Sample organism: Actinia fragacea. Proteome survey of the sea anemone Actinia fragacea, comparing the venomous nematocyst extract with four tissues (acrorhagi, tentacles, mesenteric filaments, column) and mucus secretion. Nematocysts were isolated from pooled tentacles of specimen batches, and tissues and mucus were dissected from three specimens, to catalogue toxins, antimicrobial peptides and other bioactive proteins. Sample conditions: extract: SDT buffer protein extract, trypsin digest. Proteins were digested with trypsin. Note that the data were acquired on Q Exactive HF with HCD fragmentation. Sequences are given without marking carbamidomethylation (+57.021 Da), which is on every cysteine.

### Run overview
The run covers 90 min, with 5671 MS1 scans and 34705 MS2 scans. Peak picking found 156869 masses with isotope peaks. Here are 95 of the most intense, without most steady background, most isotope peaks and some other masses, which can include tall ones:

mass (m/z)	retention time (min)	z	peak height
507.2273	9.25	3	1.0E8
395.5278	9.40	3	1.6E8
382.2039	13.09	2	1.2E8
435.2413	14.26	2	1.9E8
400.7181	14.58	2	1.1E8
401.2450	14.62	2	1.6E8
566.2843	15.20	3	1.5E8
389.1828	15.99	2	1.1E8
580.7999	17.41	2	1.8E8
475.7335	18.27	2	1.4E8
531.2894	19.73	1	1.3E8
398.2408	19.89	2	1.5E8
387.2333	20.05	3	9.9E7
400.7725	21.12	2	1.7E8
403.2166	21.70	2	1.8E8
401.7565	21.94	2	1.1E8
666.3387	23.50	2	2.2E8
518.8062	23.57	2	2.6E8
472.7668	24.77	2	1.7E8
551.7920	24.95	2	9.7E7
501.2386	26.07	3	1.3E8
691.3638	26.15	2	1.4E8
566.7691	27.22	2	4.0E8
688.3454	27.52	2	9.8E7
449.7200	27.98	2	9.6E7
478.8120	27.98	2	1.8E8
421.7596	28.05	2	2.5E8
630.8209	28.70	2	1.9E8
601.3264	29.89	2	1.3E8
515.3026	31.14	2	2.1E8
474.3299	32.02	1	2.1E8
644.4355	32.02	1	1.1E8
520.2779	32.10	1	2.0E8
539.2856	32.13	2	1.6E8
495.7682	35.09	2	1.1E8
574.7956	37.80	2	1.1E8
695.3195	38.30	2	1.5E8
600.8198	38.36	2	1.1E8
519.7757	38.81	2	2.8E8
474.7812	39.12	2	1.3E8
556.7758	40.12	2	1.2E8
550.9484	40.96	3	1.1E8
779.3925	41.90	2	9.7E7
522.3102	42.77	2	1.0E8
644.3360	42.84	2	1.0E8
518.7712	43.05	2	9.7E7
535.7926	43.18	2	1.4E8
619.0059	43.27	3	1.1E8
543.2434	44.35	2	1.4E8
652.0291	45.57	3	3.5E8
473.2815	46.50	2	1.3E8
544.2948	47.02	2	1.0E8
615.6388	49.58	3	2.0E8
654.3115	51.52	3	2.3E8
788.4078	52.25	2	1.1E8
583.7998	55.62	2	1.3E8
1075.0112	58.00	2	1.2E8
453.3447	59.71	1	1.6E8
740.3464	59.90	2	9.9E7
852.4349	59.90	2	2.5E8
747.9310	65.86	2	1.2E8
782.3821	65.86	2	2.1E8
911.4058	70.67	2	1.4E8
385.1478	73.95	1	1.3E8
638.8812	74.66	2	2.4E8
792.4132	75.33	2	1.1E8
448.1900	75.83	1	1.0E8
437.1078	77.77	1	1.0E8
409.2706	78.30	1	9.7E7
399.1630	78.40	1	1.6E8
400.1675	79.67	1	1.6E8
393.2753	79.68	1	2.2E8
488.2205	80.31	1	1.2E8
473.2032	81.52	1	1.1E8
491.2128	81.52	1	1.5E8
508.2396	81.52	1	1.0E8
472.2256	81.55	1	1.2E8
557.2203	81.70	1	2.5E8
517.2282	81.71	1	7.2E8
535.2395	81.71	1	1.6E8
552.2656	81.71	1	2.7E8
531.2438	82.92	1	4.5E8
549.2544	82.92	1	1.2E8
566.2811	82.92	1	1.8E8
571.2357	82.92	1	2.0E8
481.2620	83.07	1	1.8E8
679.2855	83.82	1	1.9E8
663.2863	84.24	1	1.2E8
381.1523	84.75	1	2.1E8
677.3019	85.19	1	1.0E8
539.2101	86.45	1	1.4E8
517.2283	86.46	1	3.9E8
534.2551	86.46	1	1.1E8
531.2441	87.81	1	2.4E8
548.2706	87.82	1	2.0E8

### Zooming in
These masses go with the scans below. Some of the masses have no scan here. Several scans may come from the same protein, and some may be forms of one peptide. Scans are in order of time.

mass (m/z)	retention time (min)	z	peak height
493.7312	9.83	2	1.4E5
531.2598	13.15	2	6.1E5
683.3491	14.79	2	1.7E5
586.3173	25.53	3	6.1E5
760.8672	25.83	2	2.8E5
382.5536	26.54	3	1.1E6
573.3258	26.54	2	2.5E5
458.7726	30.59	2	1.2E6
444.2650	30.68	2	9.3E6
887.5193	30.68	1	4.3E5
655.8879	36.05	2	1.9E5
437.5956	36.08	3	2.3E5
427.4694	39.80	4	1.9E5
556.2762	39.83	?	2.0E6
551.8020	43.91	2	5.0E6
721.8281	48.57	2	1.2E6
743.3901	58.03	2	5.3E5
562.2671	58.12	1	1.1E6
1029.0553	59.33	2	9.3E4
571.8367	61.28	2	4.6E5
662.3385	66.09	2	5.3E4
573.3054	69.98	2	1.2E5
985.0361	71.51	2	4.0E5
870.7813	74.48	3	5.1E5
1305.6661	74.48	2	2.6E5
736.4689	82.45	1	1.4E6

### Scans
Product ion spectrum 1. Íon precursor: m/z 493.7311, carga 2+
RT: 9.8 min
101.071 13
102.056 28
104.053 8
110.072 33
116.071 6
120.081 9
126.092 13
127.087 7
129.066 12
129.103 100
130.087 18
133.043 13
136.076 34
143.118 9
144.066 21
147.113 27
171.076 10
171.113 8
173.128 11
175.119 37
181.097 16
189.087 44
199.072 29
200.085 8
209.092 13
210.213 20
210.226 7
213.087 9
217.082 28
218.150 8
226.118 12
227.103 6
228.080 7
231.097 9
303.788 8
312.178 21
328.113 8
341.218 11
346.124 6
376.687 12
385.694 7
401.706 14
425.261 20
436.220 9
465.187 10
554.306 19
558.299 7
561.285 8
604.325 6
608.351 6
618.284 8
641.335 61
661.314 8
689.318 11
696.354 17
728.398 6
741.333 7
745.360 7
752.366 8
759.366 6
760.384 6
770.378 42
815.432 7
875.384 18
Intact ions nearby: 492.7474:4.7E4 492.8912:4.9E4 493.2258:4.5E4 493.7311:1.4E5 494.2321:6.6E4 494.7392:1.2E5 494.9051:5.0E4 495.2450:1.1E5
Peptide: DTESELHR
Chance of being right: 0.99
Protein: Transport and Golgi organization protein 1 homolog isoform X1 (LOC116299628, A0A6P8I807, Actinia tenebrosa)
Ions assigned: 102.056 immonium E; 110.072 immonium H; 175.119 y1; 189.087 a2; 199.072 b2-H2O; 217.082 b2; 312.178 y2; 328.113 b3-H2O; 346.124 b3; 376.687 y6-H2O^2; 385.694 y6^2; 425.261 y3; 436.220 y7^2; 554.306 y4; 641.335 y5; 752.366 y6-H2O; 770.378 y6

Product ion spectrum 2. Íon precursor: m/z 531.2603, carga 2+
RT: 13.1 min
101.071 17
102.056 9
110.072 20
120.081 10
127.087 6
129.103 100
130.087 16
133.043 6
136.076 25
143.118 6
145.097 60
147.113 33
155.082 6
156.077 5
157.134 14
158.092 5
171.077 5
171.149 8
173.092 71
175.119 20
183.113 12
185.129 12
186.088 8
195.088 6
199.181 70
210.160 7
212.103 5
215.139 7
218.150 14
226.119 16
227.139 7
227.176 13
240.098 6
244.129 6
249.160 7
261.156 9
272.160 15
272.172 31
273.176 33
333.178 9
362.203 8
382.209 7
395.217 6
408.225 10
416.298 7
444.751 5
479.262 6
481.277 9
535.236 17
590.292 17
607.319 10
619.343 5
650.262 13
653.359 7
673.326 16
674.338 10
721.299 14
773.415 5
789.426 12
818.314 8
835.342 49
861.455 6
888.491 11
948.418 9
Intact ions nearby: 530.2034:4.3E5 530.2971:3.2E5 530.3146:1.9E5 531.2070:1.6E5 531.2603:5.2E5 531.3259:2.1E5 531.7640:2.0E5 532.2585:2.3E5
Peptide: IINADSDDAK
Chance of being right: 0.99
Protein: 26S proteasome regulatory subunit 7 (LOC116293885, A0A6P8HXC7, Actinia tenebrosa)
Ions assigned: 129.103 y1-H2O; 130.087 y1-NH3; 147.113 y1; 199.181 a2; 218.150 y2; 227.176 b2; 333.178 y3; 535.236 y5; 650.262 y6; 721.299 y7; 818.314 y8-NH3; 835.342 y8

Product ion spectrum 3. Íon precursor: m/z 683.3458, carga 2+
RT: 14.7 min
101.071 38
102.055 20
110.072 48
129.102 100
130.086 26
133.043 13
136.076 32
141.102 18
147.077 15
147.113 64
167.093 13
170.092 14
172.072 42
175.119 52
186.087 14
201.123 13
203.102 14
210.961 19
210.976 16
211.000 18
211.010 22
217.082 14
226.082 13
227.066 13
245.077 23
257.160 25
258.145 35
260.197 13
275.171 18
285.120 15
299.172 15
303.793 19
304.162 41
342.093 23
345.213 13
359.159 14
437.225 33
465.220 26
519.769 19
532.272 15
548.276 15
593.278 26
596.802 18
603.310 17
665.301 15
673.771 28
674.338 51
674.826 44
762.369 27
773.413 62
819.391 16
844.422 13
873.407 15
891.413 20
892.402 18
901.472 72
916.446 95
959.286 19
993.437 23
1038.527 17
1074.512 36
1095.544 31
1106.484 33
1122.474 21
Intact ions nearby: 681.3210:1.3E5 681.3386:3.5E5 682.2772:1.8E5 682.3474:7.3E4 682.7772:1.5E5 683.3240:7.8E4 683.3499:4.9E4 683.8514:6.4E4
Peptide: GNVGHQVAAVEER
Chance of being right: 0.99
Protein: Transport and Golgi organization protein 1 homolog isoform X1 (LOC116299628, A0A6P8I807, Actinia tenebrosa)
Ions assigned: 101.071 immonium Q; 102.055 immonium E; 110.072 immonium H; 172.072 b2; 175.119 y1; 299.172 internal-QVA; 304.162 y2; 437.225 a5; 465.220 b5; 519.769 y9^2; 532.272 y4; 548.276 y10^2; 593.278 b6; 603.310 y5; 674.338 y6; 674.826 precursor-NH3^2; 773.413 y7; 901.472 y8; 1038.527 y9; 1095.544 y10

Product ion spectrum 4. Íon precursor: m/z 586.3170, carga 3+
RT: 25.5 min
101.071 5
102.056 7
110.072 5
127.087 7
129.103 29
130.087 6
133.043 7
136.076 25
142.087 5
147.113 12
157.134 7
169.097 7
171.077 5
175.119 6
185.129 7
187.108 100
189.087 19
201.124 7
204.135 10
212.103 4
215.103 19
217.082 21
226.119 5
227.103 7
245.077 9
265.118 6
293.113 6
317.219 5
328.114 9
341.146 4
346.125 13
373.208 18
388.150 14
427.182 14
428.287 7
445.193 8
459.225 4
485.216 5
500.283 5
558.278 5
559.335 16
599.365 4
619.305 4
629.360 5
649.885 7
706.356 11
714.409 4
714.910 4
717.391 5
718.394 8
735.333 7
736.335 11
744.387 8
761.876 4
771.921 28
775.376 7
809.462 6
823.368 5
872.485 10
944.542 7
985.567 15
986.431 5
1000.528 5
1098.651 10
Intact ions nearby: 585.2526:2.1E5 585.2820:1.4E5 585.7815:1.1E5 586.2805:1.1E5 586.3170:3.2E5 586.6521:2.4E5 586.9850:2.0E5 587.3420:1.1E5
Peptide: DVDETVIIKDQKPEK
Chance of being right: 0.99
Protein: Alpha-adducin-like (LOC116296815, A0A6P8HWJ8, Actinia tenebrosa)
Ions assigned: 101.071 immonium Q; 102.056 immonium E; 129.103 y1-H2O; 130.087 y1-NH3; 147.113 y1; 187.108 y3^2; 215.103 b2; 328.114 internal-DET-H2O; 346.125 internal-DET; 373.208 y3; 445.193 internal-VDET; 500.283 internal-KDQK; 599.365 y10^2; 629.360 y5; 649.885 y11^2; 714.409 y12^2; 714.910 y12^2 isotope; 744.387 y6; 771.921 y13^2; 872.485 y7; 985.567 y8; 1098.651 y9

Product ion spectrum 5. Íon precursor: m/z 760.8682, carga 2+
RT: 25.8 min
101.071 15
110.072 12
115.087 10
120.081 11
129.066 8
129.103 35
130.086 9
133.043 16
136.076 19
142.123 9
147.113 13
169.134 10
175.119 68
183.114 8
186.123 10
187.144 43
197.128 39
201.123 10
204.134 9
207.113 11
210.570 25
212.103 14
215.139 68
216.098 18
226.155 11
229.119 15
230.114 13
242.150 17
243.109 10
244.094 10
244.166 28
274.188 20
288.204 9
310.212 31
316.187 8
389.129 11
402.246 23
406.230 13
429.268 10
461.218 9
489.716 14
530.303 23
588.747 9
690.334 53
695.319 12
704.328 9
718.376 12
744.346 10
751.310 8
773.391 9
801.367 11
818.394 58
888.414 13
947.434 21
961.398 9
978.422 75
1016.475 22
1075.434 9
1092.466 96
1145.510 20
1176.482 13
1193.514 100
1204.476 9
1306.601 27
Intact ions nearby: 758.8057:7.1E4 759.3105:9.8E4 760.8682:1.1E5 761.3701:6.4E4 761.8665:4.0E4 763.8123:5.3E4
Peptide: LTLTNCQCQQVR
Chance of being right: 0.99
Protein: Uncharacterized protein LOC116299189 (LOC116299189, A0A6P8ICU6, Actinia tenebrosa)
Ions assigned: 101.071 immonium Q; 133.043 immonium C(cam); 175.119 y1; 187.144 a2; 197.128 b2-H2O; 215.139 b2; 216.098 internal-TN; 274.188 y2; 310.212 b3-H2O; 316.187 internal-TLT; 402.246 y3; 429.268 b4; 489.716 y7^2; 530.303 y4; 588.747 y9-NH3^2; 690.334 y5; 695.319 y11-H2O^2; 704.328 y11^2; 801.367 y6-NH3; 818.394 y6; 961.398 y7-NH3; 978.422 y7; 1075.434 y8-NH3; 1092.466 y8; 1176.482 y9-NH3; 1193.514 y9; 1306.601 y10

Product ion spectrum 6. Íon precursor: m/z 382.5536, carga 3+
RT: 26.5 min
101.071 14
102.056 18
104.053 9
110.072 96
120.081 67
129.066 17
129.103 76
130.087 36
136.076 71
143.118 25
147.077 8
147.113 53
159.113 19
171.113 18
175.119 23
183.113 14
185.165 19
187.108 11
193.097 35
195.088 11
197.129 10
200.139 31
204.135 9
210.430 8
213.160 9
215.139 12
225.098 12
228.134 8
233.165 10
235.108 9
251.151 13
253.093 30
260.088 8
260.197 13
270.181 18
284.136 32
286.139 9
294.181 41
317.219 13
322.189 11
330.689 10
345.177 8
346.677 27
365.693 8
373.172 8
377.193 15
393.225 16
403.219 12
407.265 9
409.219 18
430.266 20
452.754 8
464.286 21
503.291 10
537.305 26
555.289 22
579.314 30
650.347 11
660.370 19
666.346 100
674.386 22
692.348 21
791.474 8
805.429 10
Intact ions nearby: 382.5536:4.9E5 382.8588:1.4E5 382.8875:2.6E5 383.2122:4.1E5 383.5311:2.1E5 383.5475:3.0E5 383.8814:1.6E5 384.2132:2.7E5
Peptide: AGLVLHSAIHGA
Chance of being right: 0.95
Protein: Alpha-adducin-like (LOC116296815, A0A6P8HWJ8, Actinia tenebrosa)
Ions assigned: 101.071 a2; 110.072 immonium H; 129.066 b2; 147.077 y2; 270.181 internal-GLV; 284.136 y3; 322.189 internal-AIH; 346.677 y7^2; 403.219 y8^2; 409.219 internal-LHSA; 452.754 y9^2; 555.289 y6; 692.348 y7; 805.429 y8

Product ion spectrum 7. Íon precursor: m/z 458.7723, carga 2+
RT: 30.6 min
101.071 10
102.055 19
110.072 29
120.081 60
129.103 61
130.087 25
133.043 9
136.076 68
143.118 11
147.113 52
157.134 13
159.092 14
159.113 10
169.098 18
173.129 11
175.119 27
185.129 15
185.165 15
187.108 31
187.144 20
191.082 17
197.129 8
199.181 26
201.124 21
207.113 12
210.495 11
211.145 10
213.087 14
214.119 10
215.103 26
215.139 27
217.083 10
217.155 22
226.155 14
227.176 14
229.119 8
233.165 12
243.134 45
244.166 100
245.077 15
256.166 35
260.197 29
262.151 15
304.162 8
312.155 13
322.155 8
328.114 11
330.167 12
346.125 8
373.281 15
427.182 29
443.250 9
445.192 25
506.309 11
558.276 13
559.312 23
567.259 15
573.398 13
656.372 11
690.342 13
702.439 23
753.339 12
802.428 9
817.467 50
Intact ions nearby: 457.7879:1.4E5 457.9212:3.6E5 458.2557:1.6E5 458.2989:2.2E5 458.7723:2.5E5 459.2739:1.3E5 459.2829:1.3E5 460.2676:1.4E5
Peptide: VDETVIIK
Chance of being right: 0.99
Protein: Alpha-adducin-like (LOC116296815, A0A6P8HWJ8, Actinia tenebrosa)
Ions assigned: 102.055 immonium E; 129.103 y1-H2O; 130.087 y1-NH3; 147.113 y1; 187.108 a2; 215.103 b2; 260.197 y2; 312.155 internal-ETV-H2O; 328.114 internal-DET-H2O; 330.167 internal-ETV; 346.125 internal-DET; 373.281 y3; 427.182 b4-H2O; 443.250 internal-ETVI; 445.192 b4; 573.398 y5; 702.439 y6; 817.467 y7

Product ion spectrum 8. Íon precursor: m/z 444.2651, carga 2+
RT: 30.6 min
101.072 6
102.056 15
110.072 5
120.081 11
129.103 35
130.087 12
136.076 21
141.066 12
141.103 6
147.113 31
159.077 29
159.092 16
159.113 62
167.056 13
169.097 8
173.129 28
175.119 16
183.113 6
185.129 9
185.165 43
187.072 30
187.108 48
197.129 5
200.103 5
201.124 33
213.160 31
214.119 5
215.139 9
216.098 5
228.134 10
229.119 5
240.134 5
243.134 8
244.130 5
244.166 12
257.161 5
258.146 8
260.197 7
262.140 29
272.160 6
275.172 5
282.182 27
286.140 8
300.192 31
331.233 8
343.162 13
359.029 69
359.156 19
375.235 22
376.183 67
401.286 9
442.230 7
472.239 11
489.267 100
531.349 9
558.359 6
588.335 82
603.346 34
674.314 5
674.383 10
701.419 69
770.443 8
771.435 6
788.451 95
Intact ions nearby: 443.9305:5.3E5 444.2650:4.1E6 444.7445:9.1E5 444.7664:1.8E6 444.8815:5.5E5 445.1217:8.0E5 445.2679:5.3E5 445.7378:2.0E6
Peptide: VSLVLNDK
Chance of being right: 0.99
Protein: Alpha-adducin-like (LOC116296815, A0A6P8HWJ8, Actinia tenebrosa)
Ions assigned: 129.103 y1-H2O; 130.087 y1-NH3; 147.113 y1; 159.113 a2; 169.097 b2-H2O; 173.129 internal-SL-CO; 183.113 internal-SL-H2O; 185.165 internal-LV-CO; 187.108 b2; 201.124 internal-SL; 213.160 internal-LV; 228.134 internal-LN; 244.130 y2-H2O; 262.140 y2; 282.182 b3-H2O; 300.192 b3; 343.162 internal-LND; 359.156 y3-NH3; 376.183 y3; 442.230 internal-VLND; 472.239 y4-NH3; 489.267 y4; 588.335 y5; 701.419 y6; 770.443 y7-H2O; 788.451 y7

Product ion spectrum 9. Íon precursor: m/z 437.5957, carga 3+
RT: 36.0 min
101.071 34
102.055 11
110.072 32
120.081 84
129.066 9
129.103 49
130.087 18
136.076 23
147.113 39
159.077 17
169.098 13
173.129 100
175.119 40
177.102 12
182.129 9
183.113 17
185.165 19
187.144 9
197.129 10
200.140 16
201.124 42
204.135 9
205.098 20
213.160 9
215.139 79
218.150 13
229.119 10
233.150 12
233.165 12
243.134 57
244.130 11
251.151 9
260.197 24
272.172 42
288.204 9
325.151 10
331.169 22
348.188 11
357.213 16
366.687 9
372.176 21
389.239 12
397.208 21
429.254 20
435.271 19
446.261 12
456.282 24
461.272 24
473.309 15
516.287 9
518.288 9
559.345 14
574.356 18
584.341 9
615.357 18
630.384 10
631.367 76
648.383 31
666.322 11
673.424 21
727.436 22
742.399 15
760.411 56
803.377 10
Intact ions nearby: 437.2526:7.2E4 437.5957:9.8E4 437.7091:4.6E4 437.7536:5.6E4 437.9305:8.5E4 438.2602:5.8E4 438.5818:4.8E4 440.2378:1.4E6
Peptide: KDLVQPAIDIAK
Chance of being right: 0.99
Protein: Glutathione hydrolase 1 proenzyme-like (LOC116294740, A0A6P8I069, Actinia tenebrosa)
Ions assigned: 101.071 immonium Q; 129.103 y1-H2O; 130.087 y1-NH3; 147.113 y1; 200.140 y2-H2O; 201.124 y2-NH3; 218.150 y2; 244.130 b2; 357.213 b3; 446.261 y4; 456.282 b4; 559.345 y5; 584.341 b5; 630.384 y6; 727.436 y7

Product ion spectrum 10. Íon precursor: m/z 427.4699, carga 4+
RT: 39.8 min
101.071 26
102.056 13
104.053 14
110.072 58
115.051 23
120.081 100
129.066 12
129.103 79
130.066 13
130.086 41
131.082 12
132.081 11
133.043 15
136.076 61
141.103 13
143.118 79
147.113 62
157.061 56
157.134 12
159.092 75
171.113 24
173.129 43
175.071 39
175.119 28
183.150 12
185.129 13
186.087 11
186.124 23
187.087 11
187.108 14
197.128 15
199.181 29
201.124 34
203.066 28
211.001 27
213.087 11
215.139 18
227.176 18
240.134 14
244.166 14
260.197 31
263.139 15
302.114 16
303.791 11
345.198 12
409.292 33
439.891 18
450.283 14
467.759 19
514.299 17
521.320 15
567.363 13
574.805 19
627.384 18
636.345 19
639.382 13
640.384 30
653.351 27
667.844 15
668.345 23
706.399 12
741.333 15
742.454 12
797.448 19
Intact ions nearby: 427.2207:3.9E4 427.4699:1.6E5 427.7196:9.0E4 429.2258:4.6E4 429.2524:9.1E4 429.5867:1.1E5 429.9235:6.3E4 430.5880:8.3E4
Peptide: SDGLWDVHTE[Methyl]HGVIK
Chance of being right: 0.30
Alternative assignments: anything else [0.70]
Protein: Dimethylglycine dehydrogenase, mitochondrial-like (LOC116305412, A0A6P8IV34, Actinia tenebrosa), if the peptide is right
Ions assigned: 110.072 immonium H; 129.103 y1-H2O; 130.086 y1-NH3; 147.113 y1; 159.092 immonium W; 175.071 a2; 203.066 b2; 260.197 y2; 345.198 y9^3; 467.759 y8^2; 574.805 y10^2; 667.844 y11^2; 668.345 y11^2 isotope; 797.448 y7

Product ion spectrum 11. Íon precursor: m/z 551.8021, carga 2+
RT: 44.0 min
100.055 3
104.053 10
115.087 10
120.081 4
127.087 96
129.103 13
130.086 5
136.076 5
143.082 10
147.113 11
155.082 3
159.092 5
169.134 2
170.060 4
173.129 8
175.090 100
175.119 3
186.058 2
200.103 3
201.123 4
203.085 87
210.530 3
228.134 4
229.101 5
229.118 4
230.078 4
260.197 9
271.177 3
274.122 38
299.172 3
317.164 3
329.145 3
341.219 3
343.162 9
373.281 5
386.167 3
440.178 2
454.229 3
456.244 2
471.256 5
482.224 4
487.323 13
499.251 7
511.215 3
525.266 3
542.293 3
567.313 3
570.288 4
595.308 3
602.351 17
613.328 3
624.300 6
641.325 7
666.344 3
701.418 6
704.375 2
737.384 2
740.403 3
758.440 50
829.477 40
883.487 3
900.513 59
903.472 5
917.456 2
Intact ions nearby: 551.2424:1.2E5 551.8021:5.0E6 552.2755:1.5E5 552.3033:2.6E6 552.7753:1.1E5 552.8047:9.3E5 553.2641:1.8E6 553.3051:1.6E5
Peptide: AMAAGVDNLLK
Chance of being right: 0.99
Protein: Alpha-adducin-like (LOC116296815, A0A6P8HWJ8, Actinia tenebrosa)
Ions assigned: 104.053 immonium M; 115.087 internal-AA-CO; 129.103 y1-H2O; 130.086 y1-NH3; 143.082 internal-AA; 147.113 y1; 175.090 a2; 200.103 internal-AAG; 203.085 b2; 228.134 internal-NL; 230.078 internal-DN; 260.197 y2; 274.122 b3; 299.172 internal-AAGV; 329.145 internal-VDN; 341.219 internal-NLL; 343.162 internal-DNL; 373.281 y3; 386.167 internal-GVDN; 456.244 internal-DNLL; 487.323 y4; 602.351 y5; 701.418 y6; 758.440 y7; 829.477 y8; 883.487 y9-NH3; 900.513 y9

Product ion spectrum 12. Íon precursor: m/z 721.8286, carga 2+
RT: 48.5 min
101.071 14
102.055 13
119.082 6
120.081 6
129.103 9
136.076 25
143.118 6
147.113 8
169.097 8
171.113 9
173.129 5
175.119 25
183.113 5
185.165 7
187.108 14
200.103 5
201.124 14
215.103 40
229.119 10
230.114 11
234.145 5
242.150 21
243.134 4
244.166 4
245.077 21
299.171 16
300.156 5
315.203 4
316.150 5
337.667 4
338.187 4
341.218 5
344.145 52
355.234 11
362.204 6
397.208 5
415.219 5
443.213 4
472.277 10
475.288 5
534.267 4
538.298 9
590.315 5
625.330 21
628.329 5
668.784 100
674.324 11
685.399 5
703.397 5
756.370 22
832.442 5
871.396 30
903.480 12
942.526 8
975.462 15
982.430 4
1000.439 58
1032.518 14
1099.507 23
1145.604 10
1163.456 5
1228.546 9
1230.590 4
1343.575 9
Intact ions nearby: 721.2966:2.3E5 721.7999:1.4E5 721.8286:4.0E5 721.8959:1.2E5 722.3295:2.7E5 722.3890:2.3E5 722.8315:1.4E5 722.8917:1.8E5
Peptide: VDEVEDMSSLYR
Chance of being right: 0.99
Protein: Tauropine dehydrogenase-like isoform X2 (LOC116298751, A0A6P8ID20, Actinia tenebrosa)
Ions assigned: 102.055 immonium E; 136.076 immonium Y; 173.129 internal-SL-CO; 175.119 y1; 183.113 internal-SL-H2O; 187.108 a2; 201.124 internal-SL; 215.103 b2; 229.119 internal-EV; 245.077 internal-DE; 316.150 a3; 344.145 b3; 415.219 a4; 443.213 b4; 538.298 y4; 625.330 y5; 756.370 y6; 871.396 y7; 982.430 y8-H2O; 1000.439 y8; 1099.507 y9; 1228.546 y10; 1343.575 y11

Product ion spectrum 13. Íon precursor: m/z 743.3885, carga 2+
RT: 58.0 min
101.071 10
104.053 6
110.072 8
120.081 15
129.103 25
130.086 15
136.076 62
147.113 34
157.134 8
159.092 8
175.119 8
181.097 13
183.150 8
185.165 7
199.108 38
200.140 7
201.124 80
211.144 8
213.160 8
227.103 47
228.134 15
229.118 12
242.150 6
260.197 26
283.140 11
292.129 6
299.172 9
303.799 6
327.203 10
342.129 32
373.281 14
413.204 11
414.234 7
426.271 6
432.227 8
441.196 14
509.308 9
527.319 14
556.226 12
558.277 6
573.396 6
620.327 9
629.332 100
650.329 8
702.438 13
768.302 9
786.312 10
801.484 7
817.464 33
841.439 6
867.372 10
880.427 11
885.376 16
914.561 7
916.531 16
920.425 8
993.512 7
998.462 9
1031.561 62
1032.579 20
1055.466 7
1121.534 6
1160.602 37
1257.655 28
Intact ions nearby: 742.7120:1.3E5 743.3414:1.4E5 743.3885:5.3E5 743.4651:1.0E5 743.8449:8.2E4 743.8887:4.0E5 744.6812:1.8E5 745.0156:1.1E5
Against scan 7, this peptide measures about 569.23 Da heavier. Recurring here: that scan's y1, y2, y3, y5, y6 and y7.
Peptide: DIPEDVDETVIIK
Chance of being right: 0.99
Protein: Alpha-adducin-like (LOC116296815, A0A6P8HWJ8, Actinia tenebrosa)
Ions assigned: 129.103 y1-H2O; 130.086 y1-NH3; 147.113 y1; 183.150 internal-IP-CO; 185.165 internal-VI-CO; 199.108 internal-PE-CO; 201.124 a2; 211.144 internal-IP; 213.160 internal-VI; 227.103 internal-PE; 229.118 b2; 260.197 y2; 342.129 internal-PED; 373.281 y3; 441.196 internal-PEDV; 556.226 internal-PEDVD; 573.396 y5; 620.327 y11-H2O^2; 629.332 y11^2; 702.438 y6; 817.464 y7; 916.531 y8; 1031.561 y9; 1160.602 y10; 1257.655 y11

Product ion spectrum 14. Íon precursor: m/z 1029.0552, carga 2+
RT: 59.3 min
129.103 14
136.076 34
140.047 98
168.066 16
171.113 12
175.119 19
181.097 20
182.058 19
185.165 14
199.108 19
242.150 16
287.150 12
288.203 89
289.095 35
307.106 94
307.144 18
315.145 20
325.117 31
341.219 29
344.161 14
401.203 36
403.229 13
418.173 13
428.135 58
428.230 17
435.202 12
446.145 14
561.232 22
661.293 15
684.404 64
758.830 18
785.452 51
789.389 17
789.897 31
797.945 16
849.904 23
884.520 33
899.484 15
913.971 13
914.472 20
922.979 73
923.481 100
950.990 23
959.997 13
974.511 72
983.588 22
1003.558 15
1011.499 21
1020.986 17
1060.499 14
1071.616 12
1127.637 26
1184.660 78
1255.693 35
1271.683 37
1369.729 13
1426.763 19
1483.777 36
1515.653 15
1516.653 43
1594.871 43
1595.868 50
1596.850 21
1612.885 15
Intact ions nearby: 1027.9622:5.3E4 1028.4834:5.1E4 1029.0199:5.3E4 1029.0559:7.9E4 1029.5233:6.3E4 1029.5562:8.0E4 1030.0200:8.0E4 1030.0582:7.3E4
Peptide: LVPTYGGNAGGSVVTPIADIR
Chance of being right: 0.99
Protein: Alpha-adducin-like (LOC116296815, A0A6P8HWJ8, Actinia tenebrosa)
Ions assigned: 136.076 immonium Y; 175.119 y1; 185.165 a2; 288.203 y2; 403.229 y3; 684.404 y6; 785.452 y7; 884.520 y8; 913.971 y19-H2O^2; 914.472 y19-NH3^2; 922.979 y19^2; 923.481 y19^2 isotope; 983.588 y9; 1127.637 y11; 1184.660 y12; 1255.693 y13; 1369.729 y14; 1426.763 y15; 1483.777 y16

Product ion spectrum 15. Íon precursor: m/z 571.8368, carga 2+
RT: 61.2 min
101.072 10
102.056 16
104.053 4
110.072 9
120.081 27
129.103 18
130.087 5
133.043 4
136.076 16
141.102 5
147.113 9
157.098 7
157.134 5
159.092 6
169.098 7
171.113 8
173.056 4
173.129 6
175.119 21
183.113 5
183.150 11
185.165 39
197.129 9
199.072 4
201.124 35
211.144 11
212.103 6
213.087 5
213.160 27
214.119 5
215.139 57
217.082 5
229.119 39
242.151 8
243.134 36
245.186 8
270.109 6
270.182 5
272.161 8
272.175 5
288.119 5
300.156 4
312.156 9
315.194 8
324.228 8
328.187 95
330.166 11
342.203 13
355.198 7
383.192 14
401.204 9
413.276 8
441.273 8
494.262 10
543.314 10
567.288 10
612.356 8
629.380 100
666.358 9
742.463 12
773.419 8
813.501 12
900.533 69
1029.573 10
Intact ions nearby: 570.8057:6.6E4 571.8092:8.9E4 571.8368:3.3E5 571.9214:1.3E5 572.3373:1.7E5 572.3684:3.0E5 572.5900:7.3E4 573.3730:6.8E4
Peptide: LESAIPLLMR
Chance of being right: 0.99
Protein: Ribose-phosphate pyrophosphokinase 4-like (LOC116308110, A0A6P8J9A0, Actinia tenebrosa)
Ions assigned: 102.056 immonium E; 104.053 immonium M; 175.119 y1; 215.139 a2; 243.134 b2; 270.109 internal-ESA-H2O; 272.161 internal-SAI; 288.119 internal-ESA; 312.156 b3-H2O; 315.194 y5^2; 324.228 internal-IPL; 330.166 b3; 383.192 b4-H2O; 401.204 b4; 612.356 y5-NH3; 629.380 y5; 742.463 y6; 813.501 y7; 900.533 y8; 1029.573 y9

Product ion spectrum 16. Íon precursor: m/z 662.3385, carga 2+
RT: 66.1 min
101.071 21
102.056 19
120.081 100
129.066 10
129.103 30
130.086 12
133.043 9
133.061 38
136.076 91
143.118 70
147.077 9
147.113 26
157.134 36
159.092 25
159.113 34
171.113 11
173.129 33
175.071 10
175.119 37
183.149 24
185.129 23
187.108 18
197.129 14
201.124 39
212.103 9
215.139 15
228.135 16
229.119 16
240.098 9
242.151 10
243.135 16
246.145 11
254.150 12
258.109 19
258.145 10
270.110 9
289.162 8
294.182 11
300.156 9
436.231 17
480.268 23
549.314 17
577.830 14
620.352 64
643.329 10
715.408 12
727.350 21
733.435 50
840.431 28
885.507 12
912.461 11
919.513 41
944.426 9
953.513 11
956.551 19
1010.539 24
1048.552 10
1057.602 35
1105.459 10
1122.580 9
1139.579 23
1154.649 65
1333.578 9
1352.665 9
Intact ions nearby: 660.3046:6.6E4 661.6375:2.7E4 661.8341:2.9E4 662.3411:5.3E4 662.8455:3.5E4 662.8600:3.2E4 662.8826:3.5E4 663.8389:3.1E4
Peptide: SSTEWIAIFNR
Chance of being right: 0.99
Protein: cAMP-dependent protein kinase (LOC116293512, A0A6P8HVZ2, Actinia tenebrosa)
Ions assigned: 102.056 immonium E; 120.081 immonium F; 147.077 a2; 159.092 immonium W; 175.071 b2; 175.119 y1; 258.109 b3-H2O; 289.162 y2; 436.231 y3; 549.314 y4; 620.352 y5; 733.435 y6; 919.513 y7; 1048.552 y8

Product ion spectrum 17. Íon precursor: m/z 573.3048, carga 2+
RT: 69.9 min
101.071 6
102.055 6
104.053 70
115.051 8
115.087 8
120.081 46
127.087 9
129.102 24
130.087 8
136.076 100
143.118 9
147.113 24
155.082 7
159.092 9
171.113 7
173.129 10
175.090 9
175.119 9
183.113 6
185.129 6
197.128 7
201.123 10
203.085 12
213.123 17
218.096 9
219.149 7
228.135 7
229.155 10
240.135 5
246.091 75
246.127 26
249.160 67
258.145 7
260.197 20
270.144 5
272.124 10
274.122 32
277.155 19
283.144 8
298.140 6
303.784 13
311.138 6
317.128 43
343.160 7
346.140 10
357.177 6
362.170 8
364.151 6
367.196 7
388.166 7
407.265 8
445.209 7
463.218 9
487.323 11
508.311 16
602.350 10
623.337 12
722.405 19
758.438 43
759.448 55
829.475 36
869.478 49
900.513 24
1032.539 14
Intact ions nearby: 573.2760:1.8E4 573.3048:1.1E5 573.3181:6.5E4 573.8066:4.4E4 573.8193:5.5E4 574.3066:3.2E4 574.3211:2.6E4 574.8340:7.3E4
Compared with scan 11, the neutral mass is about 43.01 Da heavier. Shared peaks include that scan's y1, y2, y4, y5, y7, y8 and y9. Shifted by that mass: that scan's b2 to 246.091, b3 to 317.128.
Peptide: [Carbamyl]-AMAAGVDNLLK
Chance of being right: 0.90
Protein: Alpha-adducin-like (LOC116296815, A0A6P8HWJ8, Actinia tenebrosa)
Ions assigned: 104.053 immonium M; 115.051 b1; 129.102 y1-H2O; 130.087 y1-NH3; 147.113 y1; 218.096 a2; 228.135 internal-AGV; 246.091 b2; 260.197 y2; 272.124 internal-GVD; 274.122 internal-MAA; 317.128 b3; 343.160 internal-DNL; 388.166 b4; 487.323 y4; 602.350 y5; 758.438 y7; 829.475 y8; 900.513 y9

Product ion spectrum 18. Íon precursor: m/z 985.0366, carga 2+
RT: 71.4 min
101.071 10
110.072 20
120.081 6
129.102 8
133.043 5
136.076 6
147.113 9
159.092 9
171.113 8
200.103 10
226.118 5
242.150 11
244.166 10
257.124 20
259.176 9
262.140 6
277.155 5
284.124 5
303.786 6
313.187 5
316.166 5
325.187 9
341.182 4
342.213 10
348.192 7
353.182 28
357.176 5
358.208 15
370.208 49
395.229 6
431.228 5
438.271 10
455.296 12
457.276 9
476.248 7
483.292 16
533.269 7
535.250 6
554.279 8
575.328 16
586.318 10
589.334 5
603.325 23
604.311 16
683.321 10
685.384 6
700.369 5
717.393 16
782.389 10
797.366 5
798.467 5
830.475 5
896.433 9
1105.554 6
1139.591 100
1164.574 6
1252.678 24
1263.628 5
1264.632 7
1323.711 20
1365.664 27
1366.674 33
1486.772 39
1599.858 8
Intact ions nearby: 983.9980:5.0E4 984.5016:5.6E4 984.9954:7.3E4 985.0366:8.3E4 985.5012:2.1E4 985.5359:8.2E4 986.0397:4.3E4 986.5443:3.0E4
Peptide: IGAQIYALPEDLVEVNPK
Chance of being right: 0.75
Alternative assignments: anything else [0.25]
Ions assigned: 101.071 immonium Q; 129.102 y1-H2O; 136.076 immonium Y; 147.113 y1; 171.113 b2; 200.103 internal-AQ; 242.150 b3; 244.166 y2; 257.124 internal-GAQ; 277.155 internal-IY; 313.187 internal-AQI; 341.182 y3-NH3; 342.213 a4; 348.192 internal-IYA; 353.182 b4-NH3; 358.208 y3; 370.208 b4; 455.296 a5; 457.276 y4; 476.248 internal-AQIY; 483.292 b5; 554.279 internal-PEDLV; 586.318 y5; 683.321 internal-PEDLVE; 685.384 y6; 700.369 b7-NH3; 717.393 b7; 798.467 y7; 830.475 b8; 1139.591 y10; 1252.678 y11; 1323.711 y12; 1486.772 y13; 1599.858 y14

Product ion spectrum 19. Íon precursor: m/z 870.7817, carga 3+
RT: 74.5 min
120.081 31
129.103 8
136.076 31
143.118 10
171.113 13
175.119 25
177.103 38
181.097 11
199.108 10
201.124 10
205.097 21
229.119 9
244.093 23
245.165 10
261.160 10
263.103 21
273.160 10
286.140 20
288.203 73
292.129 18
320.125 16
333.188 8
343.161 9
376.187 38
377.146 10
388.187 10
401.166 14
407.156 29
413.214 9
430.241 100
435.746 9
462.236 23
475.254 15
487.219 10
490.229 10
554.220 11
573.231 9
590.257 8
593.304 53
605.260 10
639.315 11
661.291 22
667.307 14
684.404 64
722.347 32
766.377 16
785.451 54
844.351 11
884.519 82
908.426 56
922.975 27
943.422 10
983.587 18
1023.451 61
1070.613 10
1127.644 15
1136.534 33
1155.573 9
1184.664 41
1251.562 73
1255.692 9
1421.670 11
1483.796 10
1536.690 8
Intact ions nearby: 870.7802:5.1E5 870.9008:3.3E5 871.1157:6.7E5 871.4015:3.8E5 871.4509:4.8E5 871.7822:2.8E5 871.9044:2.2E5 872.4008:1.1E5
Compared with scan 14, this peptide measures about 553.23 Da heavier. Shared peaks include that scan's y7, y8, y9, y11, y12, y13, y16 and y19^2.
Peptide: YQDFLVPTYGGNAGGSVVTPIADIR
Chance of being right: 0.99
Protein: Alpha-adducin-like (LOC116296815, A0A6P8HWJ8, Actinia tenebrosa)
Ions assigned: 120.081 immonium F; 136.076 immonium Y; 175.119 y1; 288.203 y2; 292.129 b2; 376.187 internal-DFL; 407.156 b3; 475.254 internal-DFLV; 554.220 b4; 590.257 internal-PTYGGN; 639.315 a5; 667.307 b5; 684.404 y6; 766.377 b6; 785.451 y7; 884.519 y8; 922.975 y19^2; 983.587 y9; 1070.613 y10; 1127.644 y11; 1184.664 y12; 1255.692 y13; 1483.796 y16

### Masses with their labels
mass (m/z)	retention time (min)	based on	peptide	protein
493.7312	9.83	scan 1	DTESELHR	Transport and Golgi organization protein 1 homolog isoform X1 (A0A6P8I807)
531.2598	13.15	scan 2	IINADSDDAK	26S proteasome regulatory subunit 7 (A0A6P8HXC7)
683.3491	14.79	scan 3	GNVGHQVAAVEER	Transport and Golgi organization protein 1 homolog isoform X1 (A0A6P8I807)
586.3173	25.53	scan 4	DVDETVIIKDQKPEK	Alpha-adducin-like (A0A6P8HWJ8)
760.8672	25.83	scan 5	LTLTNCQCQQVR	Uncharacterized protein LOC116299189 (A0A6P8ICU6)
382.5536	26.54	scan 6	AGLVLHSAIHGA	Alpha-adducin-like (A0A6P8HWJ8)
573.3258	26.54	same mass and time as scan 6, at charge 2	AGLVLHSAIHGA	Alpha-adducin-like (A0A6P8HWJ8)
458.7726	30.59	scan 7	VDETVIIK	Alpha-adducin-like (A0A6P8HWJ8)
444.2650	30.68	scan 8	VSLVLNDK	Alpha-adducin-like (A0A6P8HWJ8)
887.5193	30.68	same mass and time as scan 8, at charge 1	VSLVLNDK	Alpha-adducin-like (A0A6P8HWJ8)
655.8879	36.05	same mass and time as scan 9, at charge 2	KDLVQPAIDIAK	Glutathione hydrolase 1 proenzyme-like (A0A6P8I069)
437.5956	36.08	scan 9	KDLVQPAIDIAK	Glutathione hydrolase 1 proenzyme-like (A0A6P8I069)
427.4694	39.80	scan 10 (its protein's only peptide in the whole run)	SDGLWDVHTE[Methyl]HGVIK (only a guess)	Dimethylglycine dehydrogenase, mitochondrial-like (A0A6P8IV34), if the peptide is right (rests on one peptide)
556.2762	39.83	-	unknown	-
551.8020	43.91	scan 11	AMAAGVDNLLK	Alpha-adducin-like (A0A6P8HWJ8)
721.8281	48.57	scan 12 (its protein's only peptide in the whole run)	VDEVEDMSSLYR	Tauropine dehydrogenase-like isoform X2 (A0A6P8ID20) (rests on one peptide)
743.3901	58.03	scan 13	DIPEDVDETVIIK	Alpha-adducin-like (A0A6P8HWJ8)
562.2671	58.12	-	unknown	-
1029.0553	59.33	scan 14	LVPTYGGNAGGSVVTPIADIR	Alpha-adducin-like (A0A6P8HWJ8)
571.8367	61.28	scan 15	LESAIPLLMR	Ribose-phosphate pyrophosphokinase 4-like (A0A6P8J9A0)
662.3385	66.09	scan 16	SSTEWIAIFNR	cAMP-dependent protein kinase (A0A6P8HVZ2)
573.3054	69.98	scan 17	[Carbamyl]-AMAAGVDNLLK	Alpha-adducin-like (A0A6P8HWJ8)
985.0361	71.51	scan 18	IGAQIYALPEDLVEVNPK (uncertain)	-
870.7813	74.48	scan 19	YQDFLVPTYGGNAGGSVVTPIADIR	Alpha-adducin-like (A0A6P8HWJ8)
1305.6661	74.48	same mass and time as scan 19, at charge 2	YQDFLVPTYGGNAGGSVVTPIADIR	Alpha-adducin-like (A0A6P8HWJ8)
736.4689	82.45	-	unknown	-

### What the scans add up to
- Scans 1 and 3: 2 peptides of Transport and Golgi organization protein 1 homolog isoform X1 (LOC116299628, A0A6P8I807, Actinia tenebrosa). These scans cover residues 2026-2033 and 2082-2094 of its 2442 residues.
- Scans 4, 6, 7, 8, 11, 13, 14, 17 and 19: 8 peptides of Alpha-adducin-like (LOC116296815, A0A6P8HWJ8, Actinia tenebrosa). These scans cover residues 46-53, 80-104, 192-203, 304-314 and 436-454 of its 629 residues.